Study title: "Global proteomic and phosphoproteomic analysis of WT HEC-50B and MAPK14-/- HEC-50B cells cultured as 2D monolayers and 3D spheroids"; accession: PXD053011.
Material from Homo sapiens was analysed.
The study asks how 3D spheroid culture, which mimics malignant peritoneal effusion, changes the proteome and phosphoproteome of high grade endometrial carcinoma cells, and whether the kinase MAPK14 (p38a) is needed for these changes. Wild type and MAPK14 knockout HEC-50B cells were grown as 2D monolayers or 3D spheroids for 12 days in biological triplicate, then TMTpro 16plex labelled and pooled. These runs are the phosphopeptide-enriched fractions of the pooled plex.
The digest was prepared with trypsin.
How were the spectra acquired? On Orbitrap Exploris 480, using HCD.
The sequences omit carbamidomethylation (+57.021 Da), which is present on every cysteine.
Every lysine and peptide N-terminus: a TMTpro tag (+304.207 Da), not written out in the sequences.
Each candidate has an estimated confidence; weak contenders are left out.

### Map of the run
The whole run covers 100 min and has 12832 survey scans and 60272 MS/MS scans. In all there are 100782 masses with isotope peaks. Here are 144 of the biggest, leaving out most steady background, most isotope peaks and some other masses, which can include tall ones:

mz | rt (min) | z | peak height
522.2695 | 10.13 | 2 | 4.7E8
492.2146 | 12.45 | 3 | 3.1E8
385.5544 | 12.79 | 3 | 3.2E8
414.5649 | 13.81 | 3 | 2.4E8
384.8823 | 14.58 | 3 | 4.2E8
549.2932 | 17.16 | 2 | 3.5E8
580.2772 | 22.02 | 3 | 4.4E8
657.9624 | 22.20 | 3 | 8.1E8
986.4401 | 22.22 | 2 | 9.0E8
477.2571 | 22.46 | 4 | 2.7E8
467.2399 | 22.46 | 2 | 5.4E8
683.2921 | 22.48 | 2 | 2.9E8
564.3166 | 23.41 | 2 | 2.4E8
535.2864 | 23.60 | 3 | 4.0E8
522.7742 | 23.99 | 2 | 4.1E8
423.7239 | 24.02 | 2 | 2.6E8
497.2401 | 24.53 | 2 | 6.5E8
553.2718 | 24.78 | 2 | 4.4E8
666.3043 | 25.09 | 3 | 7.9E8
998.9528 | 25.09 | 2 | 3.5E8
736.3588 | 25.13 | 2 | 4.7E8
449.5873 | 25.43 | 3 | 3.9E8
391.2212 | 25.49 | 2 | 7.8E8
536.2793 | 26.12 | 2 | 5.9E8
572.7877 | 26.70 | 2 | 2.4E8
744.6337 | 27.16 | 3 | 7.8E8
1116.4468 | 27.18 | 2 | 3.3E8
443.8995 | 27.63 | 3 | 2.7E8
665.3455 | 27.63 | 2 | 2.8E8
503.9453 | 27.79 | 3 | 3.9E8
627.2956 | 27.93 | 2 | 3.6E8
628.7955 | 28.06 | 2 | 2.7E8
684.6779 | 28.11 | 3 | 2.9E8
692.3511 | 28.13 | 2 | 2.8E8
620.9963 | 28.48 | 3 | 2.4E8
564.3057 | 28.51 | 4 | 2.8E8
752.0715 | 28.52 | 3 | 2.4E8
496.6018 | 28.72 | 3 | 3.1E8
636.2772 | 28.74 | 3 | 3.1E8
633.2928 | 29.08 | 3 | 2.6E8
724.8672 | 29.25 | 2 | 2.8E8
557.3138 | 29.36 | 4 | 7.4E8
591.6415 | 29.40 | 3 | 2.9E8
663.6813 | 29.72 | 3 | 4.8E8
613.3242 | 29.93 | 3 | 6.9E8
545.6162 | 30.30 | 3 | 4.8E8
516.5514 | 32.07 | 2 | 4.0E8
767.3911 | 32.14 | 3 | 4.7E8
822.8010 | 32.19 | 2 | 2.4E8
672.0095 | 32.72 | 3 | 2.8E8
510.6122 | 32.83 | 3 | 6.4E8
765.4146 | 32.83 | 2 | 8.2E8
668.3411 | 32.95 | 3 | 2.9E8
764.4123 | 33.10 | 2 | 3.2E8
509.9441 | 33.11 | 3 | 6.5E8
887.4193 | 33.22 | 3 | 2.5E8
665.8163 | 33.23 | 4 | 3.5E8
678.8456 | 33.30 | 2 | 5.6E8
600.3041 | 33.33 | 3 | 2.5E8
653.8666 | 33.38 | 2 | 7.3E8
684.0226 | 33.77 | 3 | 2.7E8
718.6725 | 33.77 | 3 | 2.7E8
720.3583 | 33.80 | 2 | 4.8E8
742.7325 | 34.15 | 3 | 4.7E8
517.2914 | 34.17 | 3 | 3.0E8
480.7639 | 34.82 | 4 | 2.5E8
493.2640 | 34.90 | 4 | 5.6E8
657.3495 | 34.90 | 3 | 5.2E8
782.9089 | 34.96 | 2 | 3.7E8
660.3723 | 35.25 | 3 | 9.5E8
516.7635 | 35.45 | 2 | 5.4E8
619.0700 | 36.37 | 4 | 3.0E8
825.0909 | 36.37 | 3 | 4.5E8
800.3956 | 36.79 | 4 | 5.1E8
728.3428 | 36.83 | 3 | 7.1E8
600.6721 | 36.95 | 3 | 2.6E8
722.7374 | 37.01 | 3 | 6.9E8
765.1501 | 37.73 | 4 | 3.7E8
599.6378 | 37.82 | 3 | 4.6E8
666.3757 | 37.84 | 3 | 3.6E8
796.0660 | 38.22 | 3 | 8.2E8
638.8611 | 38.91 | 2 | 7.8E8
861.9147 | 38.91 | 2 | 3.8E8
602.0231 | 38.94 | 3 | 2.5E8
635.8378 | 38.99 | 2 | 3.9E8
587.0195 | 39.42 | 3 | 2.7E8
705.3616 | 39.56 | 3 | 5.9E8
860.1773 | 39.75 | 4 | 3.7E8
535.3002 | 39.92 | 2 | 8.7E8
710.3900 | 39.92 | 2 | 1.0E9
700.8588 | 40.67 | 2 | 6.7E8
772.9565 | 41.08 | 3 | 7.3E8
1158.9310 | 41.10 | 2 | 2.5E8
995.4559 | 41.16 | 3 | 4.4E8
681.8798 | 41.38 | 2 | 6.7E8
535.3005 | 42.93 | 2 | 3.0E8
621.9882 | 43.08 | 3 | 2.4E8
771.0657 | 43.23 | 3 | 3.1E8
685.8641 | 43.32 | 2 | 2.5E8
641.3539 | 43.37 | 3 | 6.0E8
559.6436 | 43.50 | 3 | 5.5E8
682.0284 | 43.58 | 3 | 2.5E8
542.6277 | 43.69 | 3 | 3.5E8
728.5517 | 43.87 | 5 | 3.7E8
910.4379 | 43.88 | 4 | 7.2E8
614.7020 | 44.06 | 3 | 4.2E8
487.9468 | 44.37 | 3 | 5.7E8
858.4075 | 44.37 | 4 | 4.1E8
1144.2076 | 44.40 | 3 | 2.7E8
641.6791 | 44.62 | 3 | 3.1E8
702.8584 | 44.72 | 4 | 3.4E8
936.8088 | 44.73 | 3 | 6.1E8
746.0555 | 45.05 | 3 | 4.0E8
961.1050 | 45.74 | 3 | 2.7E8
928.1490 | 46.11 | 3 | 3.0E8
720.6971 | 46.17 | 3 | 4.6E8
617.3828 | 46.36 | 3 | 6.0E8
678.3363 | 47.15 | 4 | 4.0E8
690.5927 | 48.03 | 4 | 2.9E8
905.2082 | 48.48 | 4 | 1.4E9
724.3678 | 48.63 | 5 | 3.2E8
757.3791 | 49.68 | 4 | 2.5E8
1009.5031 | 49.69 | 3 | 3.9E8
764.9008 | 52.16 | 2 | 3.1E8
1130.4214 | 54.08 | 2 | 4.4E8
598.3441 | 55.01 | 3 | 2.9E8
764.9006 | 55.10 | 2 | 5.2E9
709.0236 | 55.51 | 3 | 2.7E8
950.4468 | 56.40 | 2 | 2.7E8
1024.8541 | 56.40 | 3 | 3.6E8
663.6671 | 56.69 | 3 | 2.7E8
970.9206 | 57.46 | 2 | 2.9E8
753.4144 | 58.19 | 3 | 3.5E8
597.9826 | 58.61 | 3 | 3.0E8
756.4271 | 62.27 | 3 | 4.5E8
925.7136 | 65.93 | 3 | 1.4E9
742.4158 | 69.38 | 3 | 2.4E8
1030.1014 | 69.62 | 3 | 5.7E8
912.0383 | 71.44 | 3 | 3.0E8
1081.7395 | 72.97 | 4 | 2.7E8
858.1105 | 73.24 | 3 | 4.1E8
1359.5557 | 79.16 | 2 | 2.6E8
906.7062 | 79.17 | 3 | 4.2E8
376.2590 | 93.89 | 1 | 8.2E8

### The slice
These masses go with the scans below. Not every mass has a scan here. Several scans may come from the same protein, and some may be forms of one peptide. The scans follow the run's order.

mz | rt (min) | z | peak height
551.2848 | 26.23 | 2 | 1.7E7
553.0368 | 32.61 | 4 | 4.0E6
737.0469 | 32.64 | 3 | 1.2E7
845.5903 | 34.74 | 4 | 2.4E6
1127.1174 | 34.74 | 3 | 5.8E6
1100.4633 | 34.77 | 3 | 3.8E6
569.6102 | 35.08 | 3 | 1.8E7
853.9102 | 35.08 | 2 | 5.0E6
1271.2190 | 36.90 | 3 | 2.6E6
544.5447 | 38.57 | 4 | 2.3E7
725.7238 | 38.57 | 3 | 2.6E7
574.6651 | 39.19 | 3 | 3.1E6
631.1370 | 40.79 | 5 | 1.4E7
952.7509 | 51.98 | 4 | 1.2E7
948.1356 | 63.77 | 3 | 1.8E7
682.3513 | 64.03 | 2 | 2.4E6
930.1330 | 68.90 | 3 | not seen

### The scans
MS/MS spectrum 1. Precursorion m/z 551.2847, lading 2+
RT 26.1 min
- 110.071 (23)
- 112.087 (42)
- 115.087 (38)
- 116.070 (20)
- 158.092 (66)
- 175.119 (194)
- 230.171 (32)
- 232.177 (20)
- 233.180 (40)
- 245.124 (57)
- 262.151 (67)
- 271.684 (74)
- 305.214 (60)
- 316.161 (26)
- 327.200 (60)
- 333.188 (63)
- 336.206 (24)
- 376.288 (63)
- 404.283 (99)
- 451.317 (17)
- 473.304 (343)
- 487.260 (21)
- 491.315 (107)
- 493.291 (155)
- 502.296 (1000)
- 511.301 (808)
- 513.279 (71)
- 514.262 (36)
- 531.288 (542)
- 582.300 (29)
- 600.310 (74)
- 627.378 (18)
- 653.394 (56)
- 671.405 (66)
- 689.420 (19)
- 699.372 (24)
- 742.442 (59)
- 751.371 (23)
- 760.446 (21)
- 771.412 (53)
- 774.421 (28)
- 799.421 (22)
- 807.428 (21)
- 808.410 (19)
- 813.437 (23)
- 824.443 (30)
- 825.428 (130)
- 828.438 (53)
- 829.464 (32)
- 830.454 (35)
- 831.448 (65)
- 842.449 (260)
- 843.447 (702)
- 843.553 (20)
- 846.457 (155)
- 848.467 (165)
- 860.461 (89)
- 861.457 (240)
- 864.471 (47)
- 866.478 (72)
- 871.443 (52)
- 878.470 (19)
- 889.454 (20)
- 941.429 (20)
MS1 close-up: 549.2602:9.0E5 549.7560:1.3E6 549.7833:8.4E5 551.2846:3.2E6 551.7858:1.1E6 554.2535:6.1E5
What each peak is: y1 175.12, y2 262.15, y3 333.19, y5 531.29, b1 404.28, y1-NH3 158.09, y2-NH3 245.12, y3-NH3 316.16, y5-H2O 513.28, y5-NH3 514.26, y6-H3PO4 600.31, b2-H3PO4 473.30, b4-H3PO4 671.41, b4-H2O 751.37, b5-H3PO4 742.44, a1 376.29, precursor-H3PO4^2 502.30, immonium R-NH3 112.09, whole tag 305.21
Rank 1: VS(ph)PTASR, probability 99%

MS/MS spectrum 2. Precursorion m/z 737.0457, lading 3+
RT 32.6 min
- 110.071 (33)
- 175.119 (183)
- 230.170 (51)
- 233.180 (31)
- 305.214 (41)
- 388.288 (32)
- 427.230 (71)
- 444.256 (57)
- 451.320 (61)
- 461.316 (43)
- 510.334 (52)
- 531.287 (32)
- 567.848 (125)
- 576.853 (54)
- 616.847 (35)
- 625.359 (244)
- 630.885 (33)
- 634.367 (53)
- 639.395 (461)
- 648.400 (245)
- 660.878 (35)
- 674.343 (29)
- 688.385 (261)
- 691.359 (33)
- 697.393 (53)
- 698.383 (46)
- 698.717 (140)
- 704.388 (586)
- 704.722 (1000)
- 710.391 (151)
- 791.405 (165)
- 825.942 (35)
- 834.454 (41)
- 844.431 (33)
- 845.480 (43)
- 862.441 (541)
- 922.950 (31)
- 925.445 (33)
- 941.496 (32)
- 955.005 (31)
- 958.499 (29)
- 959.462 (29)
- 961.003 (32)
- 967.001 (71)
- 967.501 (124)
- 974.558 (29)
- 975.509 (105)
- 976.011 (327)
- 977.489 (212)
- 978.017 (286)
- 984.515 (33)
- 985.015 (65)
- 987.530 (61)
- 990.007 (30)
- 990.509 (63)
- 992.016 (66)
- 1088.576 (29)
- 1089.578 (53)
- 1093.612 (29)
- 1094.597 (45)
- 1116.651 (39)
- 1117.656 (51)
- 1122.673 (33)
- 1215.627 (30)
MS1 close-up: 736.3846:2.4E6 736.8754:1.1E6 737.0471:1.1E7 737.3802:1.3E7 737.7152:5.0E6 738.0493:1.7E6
What each peak is: y1 175.12, y4 444.26, y5 531.29, y7 791.41, y8 862.44, b1 461.32, b6^2 674.34, y4-NH3 427.23, y8-H2O 844.43, y9-H2O 959.46, b4-H3PO4^2 510.33, b5-NH3 1215.63, b5-H3PO4^2 567.85, b6-H3PO4^2 625.36, b7-H3PO4^2 660.88, b10-H3PO4^2 834.45, precursor-H3PO4^3 704.39, whole tag 305.21, precursor-H3PO4^3 iso1 704.72
Rank 1: RKGS(ph)DDAPYSPTAR, probability 99%

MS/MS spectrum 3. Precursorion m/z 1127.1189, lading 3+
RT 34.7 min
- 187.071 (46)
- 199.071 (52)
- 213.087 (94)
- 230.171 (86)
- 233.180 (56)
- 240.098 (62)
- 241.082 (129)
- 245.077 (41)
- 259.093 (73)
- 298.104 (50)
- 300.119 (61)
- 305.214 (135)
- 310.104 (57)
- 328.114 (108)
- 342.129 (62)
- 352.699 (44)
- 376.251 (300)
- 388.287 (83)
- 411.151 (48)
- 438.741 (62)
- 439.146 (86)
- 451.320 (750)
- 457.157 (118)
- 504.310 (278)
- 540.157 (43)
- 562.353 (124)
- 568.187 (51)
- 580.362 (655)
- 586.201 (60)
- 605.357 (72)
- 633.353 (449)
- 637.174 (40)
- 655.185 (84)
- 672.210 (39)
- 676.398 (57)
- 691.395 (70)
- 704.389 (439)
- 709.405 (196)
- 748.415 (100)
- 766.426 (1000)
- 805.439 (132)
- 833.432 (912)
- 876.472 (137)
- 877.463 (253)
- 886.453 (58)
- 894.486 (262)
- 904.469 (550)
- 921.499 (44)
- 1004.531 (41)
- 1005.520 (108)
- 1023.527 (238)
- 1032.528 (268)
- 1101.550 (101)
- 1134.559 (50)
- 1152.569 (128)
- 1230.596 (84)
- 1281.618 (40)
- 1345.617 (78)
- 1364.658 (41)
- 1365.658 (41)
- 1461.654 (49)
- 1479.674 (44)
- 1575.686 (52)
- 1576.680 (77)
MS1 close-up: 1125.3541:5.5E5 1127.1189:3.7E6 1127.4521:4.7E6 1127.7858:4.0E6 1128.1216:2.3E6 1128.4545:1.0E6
What each peak is: y1 451.32, y2 580.36, y3 709.41, y4 766.43, y5 894.49, y6 1023.53, y7 1152.57, y8 1281.62, b1 376.25, b2 504.31, b3 633.35, b4 704.39, b5 833.43, b6 904.47, b7 1032.53, y2-H2O 562.35, y3-H2O 691.40, y4-H2O 748.42, y5-H2O 876.47, y5-NH3 877.46, y5-H2O^2 438.74, y6-H2O 1005.52, y7-H2O 1134.56, y9-H3PO4 1364.66, y10-H3PO4 1479.67, b6-H2O 886.45, b8-H3PO4 1101.55, b9-H3PO4 1230.60, b10-H3PO4 1345.62, b12-H3PO4 1575.69, a3 605.36, a4 676.40, a5 805.44, a7 1004.53, int GE 187.07, int EE-H2O 241.08, int ED 245.08, int EE 259.09, whole tag 305.21, y9-H3PO4 iso1 1365.66, b12-H3PO4 iso1 1576.68
Rank 1: AQEAEAQS(ph)EDDDEDT(ph)EEEQGEEK, probability 99%

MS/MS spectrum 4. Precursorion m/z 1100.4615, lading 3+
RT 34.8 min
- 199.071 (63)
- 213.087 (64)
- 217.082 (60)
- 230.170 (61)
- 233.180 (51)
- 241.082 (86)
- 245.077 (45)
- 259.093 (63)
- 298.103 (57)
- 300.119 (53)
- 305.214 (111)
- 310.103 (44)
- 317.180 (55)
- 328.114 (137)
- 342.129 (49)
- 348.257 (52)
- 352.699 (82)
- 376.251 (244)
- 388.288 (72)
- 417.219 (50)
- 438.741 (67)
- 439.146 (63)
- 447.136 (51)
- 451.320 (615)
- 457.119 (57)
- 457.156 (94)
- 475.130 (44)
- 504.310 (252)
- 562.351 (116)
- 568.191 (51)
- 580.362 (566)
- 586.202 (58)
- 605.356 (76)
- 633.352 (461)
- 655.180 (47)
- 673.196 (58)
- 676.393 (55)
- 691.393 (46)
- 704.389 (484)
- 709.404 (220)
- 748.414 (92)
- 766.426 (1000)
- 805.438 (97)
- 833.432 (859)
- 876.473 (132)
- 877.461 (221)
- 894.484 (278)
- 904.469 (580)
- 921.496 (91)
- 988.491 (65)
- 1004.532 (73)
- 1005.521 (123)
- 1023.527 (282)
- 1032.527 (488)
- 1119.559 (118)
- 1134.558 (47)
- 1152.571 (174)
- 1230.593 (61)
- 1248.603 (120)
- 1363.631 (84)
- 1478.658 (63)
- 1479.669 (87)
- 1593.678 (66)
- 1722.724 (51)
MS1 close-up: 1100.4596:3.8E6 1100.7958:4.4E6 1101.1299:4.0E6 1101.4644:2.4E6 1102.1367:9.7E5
Relative to scan 3, the neutral mass is about 79.97 Da lighter. Recurring here: that scan's b7, y1, y2, y3, y4, y5, y6 and y7.
What each peak is: y1 451.32, y2 580.36, y3 709.40, y4 766.43, y5 894.48, y6 1023.53, y7 1152.57, b1 376.25, b2 504.31, b3 633.35, b4 704.39, b5 833.43, b6 904.47, b7 1032.53, b8 1119.56, b9 1248.60, b10 1363.63, b11 1478.66, b12 1593.68, b13 1722.72, y2-H2O 562.35, y3-H2O 691.39, y4-H2O 748.41, y5-H2O 876.47, y5-NH3 877.46, y5-H2O^2 438.74, y6-H2O 1005.52, y7-H2O 1134.56, y10-H3PO4 1479.67, b9-H2O 1230.59, a1 348.26, a3 605.36, a4 676.39, a5 805.44, a7 1004.53, int SE-H2O 199.07, int SE 217.08, int EE-H2O 241.08, int ED 245.08, int EE 259.09, int SEDD 447.14, int EDDD 475.13, whole tag 305.21
Rank 1: AQEAEAQSEDDDEDT(ph)EEEQGEEK, probability 99%

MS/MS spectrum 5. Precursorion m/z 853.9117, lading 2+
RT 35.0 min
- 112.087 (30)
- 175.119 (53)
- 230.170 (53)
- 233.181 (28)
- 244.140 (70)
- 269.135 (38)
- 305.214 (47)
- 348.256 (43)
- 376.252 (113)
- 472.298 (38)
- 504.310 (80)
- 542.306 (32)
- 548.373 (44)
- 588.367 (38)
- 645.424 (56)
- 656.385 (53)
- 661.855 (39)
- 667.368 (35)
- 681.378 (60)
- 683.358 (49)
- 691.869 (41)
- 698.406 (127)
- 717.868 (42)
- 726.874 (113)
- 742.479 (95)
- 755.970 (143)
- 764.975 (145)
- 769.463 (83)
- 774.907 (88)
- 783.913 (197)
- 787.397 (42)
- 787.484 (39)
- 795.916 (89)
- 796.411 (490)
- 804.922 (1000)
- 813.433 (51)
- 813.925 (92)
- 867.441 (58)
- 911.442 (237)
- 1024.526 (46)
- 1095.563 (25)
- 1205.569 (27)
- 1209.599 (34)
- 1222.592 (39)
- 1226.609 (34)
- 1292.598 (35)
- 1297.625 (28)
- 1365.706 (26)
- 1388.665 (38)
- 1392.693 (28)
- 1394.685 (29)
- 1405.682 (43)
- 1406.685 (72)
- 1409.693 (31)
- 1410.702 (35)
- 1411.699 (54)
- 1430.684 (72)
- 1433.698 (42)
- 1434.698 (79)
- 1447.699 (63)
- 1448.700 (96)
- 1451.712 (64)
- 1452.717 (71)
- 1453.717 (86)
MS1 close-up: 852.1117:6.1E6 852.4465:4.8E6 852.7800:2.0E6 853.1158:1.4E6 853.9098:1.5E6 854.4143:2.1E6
What each peak is: y1 175.12, b1 376.25, b2 504.31, b3 667.37, b4 796.41, b5 911.44, b6 1024.53, b7 1095.56, b8 1209.60, b9 1365.71, b9^2 683.36, y2-H3PO4 244.14, y6-H3PO4 698.41, y7-H3PO4 813.43, b10-H3PO4^2 717.87, a1 348.26, precursor-H3PO4^2 804.92, immonium R-NH3 112.09, whole tag 305.21
Rank 1: AQYEDIANRS(ph)R, probability 99%

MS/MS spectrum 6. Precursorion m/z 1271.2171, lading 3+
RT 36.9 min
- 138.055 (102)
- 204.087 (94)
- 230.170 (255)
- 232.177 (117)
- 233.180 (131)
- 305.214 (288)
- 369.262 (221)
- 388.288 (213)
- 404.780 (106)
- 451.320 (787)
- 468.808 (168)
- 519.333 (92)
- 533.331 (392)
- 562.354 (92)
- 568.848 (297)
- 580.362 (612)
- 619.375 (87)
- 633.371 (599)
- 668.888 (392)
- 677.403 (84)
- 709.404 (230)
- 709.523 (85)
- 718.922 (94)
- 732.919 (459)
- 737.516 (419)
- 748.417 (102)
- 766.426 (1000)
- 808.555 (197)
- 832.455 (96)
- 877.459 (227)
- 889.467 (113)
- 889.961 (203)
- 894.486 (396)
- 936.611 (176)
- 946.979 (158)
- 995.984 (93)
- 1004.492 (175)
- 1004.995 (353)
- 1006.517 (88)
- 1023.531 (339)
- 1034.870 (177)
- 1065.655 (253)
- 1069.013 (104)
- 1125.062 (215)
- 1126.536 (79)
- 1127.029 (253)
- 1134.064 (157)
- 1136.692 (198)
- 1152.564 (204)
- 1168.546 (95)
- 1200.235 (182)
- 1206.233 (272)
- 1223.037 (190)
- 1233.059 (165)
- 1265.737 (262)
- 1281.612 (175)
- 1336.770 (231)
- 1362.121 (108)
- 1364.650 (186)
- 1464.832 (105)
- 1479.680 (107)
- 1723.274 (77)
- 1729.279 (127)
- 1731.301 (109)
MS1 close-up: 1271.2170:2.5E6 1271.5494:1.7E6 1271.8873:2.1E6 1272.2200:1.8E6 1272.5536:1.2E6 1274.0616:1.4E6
Compared with scan 3, this peptide measures about 432.29 Da heavier. Recurring here: that scan's y1, y2, y3, y4, y5, y6, y7 and y8. Shifted by that mass: scan 3's b1 to 808.56 (b2 here), b2 to 936.61 (b3 here), b3 to 1065.66 (b4 here), b4 to 1136.69 (b5 here), b5 to 1265.74 (b6 here).
What each peak is: y1 451.32, y2 580.36, y3 709.40, y4 766.43, y5 894.49, y6 1023.53, y7 1152.56, y8 1281.61, b1 737.52, b1^2 369.26, b2 808.56, b2^2 404.78, b3 936.61, b3^2 468.81, b4 1065.66, b4^2 533.33, b5 1136.69, b5^2 568.85, b6 1265.74, b6^2 633.37, b7 1336.77, b7^2 668.89, b8 1464.83, b8^2 732.92, y2-H2O 562.35, y4-H2O 748.42, y5-NH3 877.46, y9-H3PO4 1364.65, y10-H3PO4 1479.68, b11-H3PO4^2 889.47, b12-H3PO4^2 946.98, b13-H3PO4^2 1004.49, b14-H3PO4^2 1069.01, b15-H3PO4^2 1126.54, a1 709.52, whole tag 305.21, b11-H3PO4^2 iso1 889.96, b13-H3PO4^2 iso1 1005.00
Rank 1: KAQEAEAQS(ph)EDDDEDT(ph)EEEQGEEK, probability 99%

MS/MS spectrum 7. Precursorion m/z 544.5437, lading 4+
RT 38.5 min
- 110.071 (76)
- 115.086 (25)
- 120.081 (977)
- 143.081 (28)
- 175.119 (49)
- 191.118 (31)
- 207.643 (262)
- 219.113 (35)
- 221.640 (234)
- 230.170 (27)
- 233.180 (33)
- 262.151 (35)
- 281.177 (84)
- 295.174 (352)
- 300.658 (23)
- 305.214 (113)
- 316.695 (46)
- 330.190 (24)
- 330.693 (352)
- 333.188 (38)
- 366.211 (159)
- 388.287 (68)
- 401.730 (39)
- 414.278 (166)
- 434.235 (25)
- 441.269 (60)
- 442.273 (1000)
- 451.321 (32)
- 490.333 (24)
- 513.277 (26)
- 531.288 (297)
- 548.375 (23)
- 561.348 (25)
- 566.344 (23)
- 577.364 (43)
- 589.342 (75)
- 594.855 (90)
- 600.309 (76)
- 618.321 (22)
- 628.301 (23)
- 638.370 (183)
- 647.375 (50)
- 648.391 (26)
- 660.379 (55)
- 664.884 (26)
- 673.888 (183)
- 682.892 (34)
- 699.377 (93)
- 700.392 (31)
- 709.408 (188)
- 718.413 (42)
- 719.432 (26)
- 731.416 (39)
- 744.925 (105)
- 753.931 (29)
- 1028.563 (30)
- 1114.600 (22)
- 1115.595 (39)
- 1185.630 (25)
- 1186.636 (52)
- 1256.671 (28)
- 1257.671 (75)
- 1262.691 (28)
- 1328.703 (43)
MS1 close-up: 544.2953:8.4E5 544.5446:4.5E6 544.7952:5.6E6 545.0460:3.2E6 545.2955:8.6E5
Relative to scan 1, this peptide measures about 1073.59 Da heavier. The peaks in common include that scan's y1, y2, y3 and y5.
What each peak is: y1 175.12, y2 262.15, y3 333.19, y4 434.24, y5 531.29, b1 442.27, b1^2 221.64, b2 589.34, b2^2 295.17, b3 660.38, b3^2 330.69, b4 731.42, b4^2 366.21, b5^2 401.73, y5-H2O 513.28, y6-H3PO4 600.31, y6-H3PO4^2 300.66, y7-H3PO4 699.38, y8-H3PO4^2 566.34, y9-H3PO4^2 594.86, y10-H3PO4^2 638.37, y11-H3PO4^2 673.89, y12-H3PO4^2 709.41, y13-H3PO4^2 744.93, a1 414.28, a2 561.35, int AA-CO 115.09, int AA 143.08, int FA-CO 191.12, int FA 219.11, int GK 490.33, int SGK 577.36, immonium H 110.07, immonium F 120.08, whole tag 305.21
Rank 1: HFAAASGKVS(ph)PTASR, probability 99%

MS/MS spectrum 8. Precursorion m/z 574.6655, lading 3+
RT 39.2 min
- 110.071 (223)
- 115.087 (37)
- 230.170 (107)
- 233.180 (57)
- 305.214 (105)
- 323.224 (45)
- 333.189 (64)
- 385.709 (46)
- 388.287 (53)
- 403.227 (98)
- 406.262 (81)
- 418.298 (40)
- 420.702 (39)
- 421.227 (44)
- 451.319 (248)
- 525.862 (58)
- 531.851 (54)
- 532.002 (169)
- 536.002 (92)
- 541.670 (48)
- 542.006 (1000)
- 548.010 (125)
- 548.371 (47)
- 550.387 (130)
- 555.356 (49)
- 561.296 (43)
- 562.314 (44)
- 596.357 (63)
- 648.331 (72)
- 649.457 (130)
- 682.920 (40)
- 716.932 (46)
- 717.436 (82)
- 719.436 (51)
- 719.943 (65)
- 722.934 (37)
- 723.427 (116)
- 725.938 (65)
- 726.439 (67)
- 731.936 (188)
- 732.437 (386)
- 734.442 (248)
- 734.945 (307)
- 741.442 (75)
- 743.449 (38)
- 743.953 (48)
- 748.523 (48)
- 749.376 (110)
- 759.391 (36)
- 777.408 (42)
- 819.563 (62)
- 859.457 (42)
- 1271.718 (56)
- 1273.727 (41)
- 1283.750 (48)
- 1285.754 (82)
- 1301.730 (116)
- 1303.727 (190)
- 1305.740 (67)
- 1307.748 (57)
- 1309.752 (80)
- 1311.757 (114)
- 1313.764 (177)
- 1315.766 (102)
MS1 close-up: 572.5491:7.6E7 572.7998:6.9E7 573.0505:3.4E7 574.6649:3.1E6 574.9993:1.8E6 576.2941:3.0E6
What each peak is: y1 451.32, y2 550.39, y3 649.46, y4 748.52, y5 819.56, y7^2 531.85, b1 406.26, b3-H3PO4 562.31, b5-H3PO4^2 403.23, precursor-H3PO4^3 542.01, whole tag 305.21
Rank 1: TSS(ph)SRAVVVK, probability 50%; else TS(ph)SSRAVVVK, probability 45%
Too few site-determining ions to place the modification firmly.

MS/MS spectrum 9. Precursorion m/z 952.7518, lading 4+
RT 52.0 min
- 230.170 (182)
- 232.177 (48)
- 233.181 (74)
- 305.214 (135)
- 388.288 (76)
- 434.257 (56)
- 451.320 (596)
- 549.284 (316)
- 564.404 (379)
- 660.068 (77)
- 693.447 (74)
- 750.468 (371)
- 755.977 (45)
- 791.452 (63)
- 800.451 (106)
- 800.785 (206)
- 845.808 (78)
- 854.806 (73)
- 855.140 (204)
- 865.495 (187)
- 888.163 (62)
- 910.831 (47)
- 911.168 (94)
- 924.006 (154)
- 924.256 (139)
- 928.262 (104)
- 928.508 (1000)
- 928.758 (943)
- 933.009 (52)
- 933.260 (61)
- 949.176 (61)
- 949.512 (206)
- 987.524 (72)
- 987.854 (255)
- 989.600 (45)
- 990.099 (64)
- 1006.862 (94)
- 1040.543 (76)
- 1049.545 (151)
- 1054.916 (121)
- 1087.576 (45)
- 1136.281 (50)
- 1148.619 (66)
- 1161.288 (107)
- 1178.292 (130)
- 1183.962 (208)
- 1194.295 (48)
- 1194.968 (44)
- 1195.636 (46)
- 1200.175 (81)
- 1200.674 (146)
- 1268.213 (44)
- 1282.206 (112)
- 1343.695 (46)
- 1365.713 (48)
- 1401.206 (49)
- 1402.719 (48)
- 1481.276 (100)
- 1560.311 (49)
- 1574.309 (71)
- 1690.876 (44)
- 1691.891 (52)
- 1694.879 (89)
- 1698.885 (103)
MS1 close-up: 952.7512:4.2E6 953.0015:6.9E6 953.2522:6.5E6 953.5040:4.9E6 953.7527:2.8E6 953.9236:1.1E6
What each peak is: y1 451.32, y2 564.40, y3 693.45, y4 750.47, y5 865.50, b1 434.26, b2 549.28, b5^2 755.98, b9^2 989.60, b9^3 660.07, b12^2 1200.18, b12^3 800.45, b13^3 854.81, y7-H3PO4 1049.55, y8-H3PO4 1148.62, precursor-H3PO4^4 928.26, whole tag 305.21, b12^3 iso1 800.79, b13^3 iso1 855.14, b9^2 iso1 990.10, b12^2 iso1 1200.67
Rank 1: EDKPKPVRDEYEYVS(ph)DDGELK, probability 98%

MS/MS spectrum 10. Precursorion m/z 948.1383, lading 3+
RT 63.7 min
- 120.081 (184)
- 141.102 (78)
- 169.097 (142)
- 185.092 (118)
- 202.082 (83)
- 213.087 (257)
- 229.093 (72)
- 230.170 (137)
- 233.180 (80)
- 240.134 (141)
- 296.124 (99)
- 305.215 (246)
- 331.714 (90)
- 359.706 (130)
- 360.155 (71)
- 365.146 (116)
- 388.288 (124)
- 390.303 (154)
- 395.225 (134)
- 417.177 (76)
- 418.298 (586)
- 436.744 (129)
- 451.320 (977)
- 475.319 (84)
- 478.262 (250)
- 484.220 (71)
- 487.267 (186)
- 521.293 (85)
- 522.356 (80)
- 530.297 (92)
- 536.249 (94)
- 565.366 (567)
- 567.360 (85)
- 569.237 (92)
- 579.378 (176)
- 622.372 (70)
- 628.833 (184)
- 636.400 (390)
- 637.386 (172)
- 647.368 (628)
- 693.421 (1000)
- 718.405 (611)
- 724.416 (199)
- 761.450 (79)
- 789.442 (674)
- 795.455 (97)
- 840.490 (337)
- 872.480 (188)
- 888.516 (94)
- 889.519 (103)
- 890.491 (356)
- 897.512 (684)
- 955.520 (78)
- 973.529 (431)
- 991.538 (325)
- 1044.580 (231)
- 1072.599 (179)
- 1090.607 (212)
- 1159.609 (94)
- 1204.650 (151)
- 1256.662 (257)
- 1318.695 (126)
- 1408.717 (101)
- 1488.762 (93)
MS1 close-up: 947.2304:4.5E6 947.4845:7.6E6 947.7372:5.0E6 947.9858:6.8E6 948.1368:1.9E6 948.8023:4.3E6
What each peak is: y1 451.32, y2 579.38, y3 636.40, y4 693.42, y5 840.49, y6 897.51, y7 1044.58, y8 1159.61, y9 1256.66, y9^2 628.83, b1 418.30, b2 475.32, b4 647.37, b5 718.41, b6 789.44, b7 890.49, b8 991.54, b9 1090.61, b10 1204.65, b11 1318.70, b7-H2O 872.48, b8-H2O 973.53, b9-H2O 1072.60, b13-H3PO4 1488.76, a1 390.30, a6 761.45, int PD-CO 185.09, int NS 202.08, int PD 213.09, int NN 229.09, int PDF 360.16, int PDFG 417.18, immonium F 120.08, whole tag 305.22
Rank 1: IGGDAATTVNNST(ph)PDFGFGGQK, probability 70%; else IGGDAATTVNNS(ph)TPDFGFGGQK, probability 30%
Too few site-determining ions to place the modification firmly.

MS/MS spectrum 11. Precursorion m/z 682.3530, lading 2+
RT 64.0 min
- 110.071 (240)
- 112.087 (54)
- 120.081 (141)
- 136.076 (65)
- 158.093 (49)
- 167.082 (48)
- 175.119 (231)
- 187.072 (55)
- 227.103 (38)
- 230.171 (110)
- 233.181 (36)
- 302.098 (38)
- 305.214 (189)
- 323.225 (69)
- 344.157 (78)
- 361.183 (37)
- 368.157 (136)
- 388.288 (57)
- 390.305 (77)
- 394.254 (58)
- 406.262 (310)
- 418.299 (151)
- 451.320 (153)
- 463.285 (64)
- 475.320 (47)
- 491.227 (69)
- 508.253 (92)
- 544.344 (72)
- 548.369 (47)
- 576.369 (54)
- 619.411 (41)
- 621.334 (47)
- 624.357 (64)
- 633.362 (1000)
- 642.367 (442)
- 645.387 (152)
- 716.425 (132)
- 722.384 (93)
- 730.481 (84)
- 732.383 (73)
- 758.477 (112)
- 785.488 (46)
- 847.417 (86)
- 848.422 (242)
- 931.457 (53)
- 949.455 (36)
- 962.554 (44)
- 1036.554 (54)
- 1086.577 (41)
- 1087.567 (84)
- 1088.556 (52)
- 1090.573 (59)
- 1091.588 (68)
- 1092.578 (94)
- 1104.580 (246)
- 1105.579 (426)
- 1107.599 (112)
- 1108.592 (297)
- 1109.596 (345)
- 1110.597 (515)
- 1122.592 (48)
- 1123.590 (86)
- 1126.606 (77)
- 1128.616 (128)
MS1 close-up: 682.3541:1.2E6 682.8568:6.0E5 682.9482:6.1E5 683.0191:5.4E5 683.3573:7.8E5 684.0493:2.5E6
What each peak is: y1 175.12, y3 361.18, y4 508.25, y5 621.33, y6 722.38, b1 418.30, b2 475.32, y1-NH3 158.09, y3-NH3 344.16, y4-NH3 491.23, y8-H3PO4 848.42, b3-H3PO4 544.34, b4-H3PO4 645.39, b5-H3PO4 758.48, b7-H3PO4 962.55, a1 390.31, precursor-H3PO4^2 633.36, immonium R-NH3 112.09, immonium F 120.08, whole tag 305.21
Rank 1: IGS(ph)TIFGER, probability 98%

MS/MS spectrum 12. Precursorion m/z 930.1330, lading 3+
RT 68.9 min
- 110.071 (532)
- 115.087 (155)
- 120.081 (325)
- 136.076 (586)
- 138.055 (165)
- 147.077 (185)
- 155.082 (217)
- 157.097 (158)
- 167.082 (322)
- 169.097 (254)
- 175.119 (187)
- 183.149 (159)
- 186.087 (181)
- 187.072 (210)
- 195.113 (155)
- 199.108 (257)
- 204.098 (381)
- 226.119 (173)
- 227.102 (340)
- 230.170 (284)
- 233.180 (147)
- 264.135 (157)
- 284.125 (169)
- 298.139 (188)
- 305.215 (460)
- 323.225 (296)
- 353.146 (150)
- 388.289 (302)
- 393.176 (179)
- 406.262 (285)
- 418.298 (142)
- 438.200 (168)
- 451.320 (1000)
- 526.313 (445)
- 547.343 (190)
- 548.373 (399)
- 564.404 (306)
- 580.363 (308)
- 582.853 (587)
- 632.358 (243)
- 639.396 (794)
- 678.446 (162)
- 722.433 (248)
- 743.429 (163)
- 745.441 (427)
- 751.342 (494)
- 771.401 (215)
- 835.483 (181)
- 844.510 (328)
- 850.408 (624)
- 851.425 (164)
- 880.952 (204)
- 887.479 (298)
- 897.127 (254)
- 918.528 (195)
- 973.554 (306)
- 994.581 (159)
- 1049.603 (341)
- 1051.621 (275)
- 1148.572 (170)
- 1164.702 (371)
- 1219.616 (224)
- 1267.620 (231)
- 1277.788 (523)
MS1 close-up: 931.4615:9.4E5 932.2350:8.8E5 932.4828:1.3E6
What each peak is: y1 451.32, y2 580.36, y3 743.43, y5 887.48, b1 406.26, b3 632.36, b4 745.44, b5 844.51, b6 973.55, immonium Y 136.08, whole tag 305.22
Rank 1: TPELVELS(ph)SDSEDLGSYEK picked at isotope +2, probability 50%; else TPELVELSS(ph)DSEDLGSYEK picked at isotope +2, probability 20%; else TPELVELSSDS(ph)EDLGSYEK picked at isotope +2, probability 15%
Too few site-determining ions to place the modification firmly.

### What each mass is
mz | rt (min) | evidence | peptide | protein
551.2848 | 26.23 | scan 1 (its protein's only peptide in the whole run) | VS(ph)PTASR | TNFAIP3 (rests on one peptide)
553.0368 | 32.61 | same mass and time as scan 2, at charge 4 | RKGS(ph)DDAPYSPTAR | PHF2
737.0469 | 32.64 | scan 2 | RKGS(ph)DDAPYSPTAR | PHF2
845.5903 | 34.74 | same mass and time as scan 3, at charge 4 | AQEAEAQS(ph)EDDDEDT(ph)EEEQGEEK | NOM1
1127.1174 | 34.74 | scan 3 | AQEAEAQS(ph)EDDDEDT(ph)EEEQGEEK | NOM1
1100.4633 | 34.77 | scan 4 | AQEAEAQSEDDDEDT(ph)EEEQGEEK | NOM1
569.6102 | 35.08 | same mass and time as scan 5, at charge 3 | AQYEDIANRS(ph)R | KRT8 (or a close relative)
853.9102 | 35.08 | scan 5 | AQYEDIANRS(ph)R | KRT8 (or a close relative)
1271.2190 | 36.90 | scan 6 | KAQEAEAQS(ph)EDDDEDT(ph)EEEQGEEK | NOM1
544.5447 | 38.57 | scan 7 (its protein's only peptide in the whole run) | HFAAASGKVS(ph)PTASR | TNFAIP3 (rests on one peptide)
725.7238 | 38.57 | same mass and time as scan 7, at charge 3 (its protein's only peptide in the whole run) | HFAAASGKVS(ph)PTASR | TNFAIP3 (rests on one peptide)
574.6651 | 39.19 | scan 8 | TSS(ph)SRAVVVK (site uncertain) | KRT8 (or a close relative)
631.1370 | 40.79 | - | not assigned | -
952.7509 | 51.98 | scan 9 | EDKPKPVRDEYEYVS(ph)DDGELK | PHF2
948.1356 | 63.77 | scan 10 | IGGDAATTVNNST(ph)PDFGFGGQK (site uncertain) | KHSRP
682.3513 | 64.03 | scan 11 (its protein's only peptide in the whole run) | IGS(ph)TIFGER | PLPBP (rests on one peptide)
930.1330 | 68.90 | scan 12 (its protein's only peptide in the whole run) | TPELVELS(ph)SDSEDLGSYEK picked at isotope +2 (site uncertain) | TOPORS (rests on one peptide)

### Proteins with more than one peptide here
- Scans 1 and 7: 2 peptides of Tumor necrosis factor alpha-induced protein 3 (TNFAIP3, P21580). These scans cover residues 636-650 of its 790 residues.
- Scans 2 and 9: 2 peptides of Lysine-specific demethylase PHF2 (PHF2, O75151). These scans cover residues 667-687 and 896-909 of its 1096 residues.
- Scans 3, 4 and 6: 2 peptides of Nucleolar MIF4G domain-containing protein 1 (NOM1, Q5C9Z4). These scans cover residues 272-295 of its 860 residues.
- Scans 5 and 8: 2 peptides of Keratin, type II cytoskeletal 8 (KRT8, P05787). These scans cover residues 265-275 and 455-464 of its 483 residues. 1 of the peptides could also come from a close relative.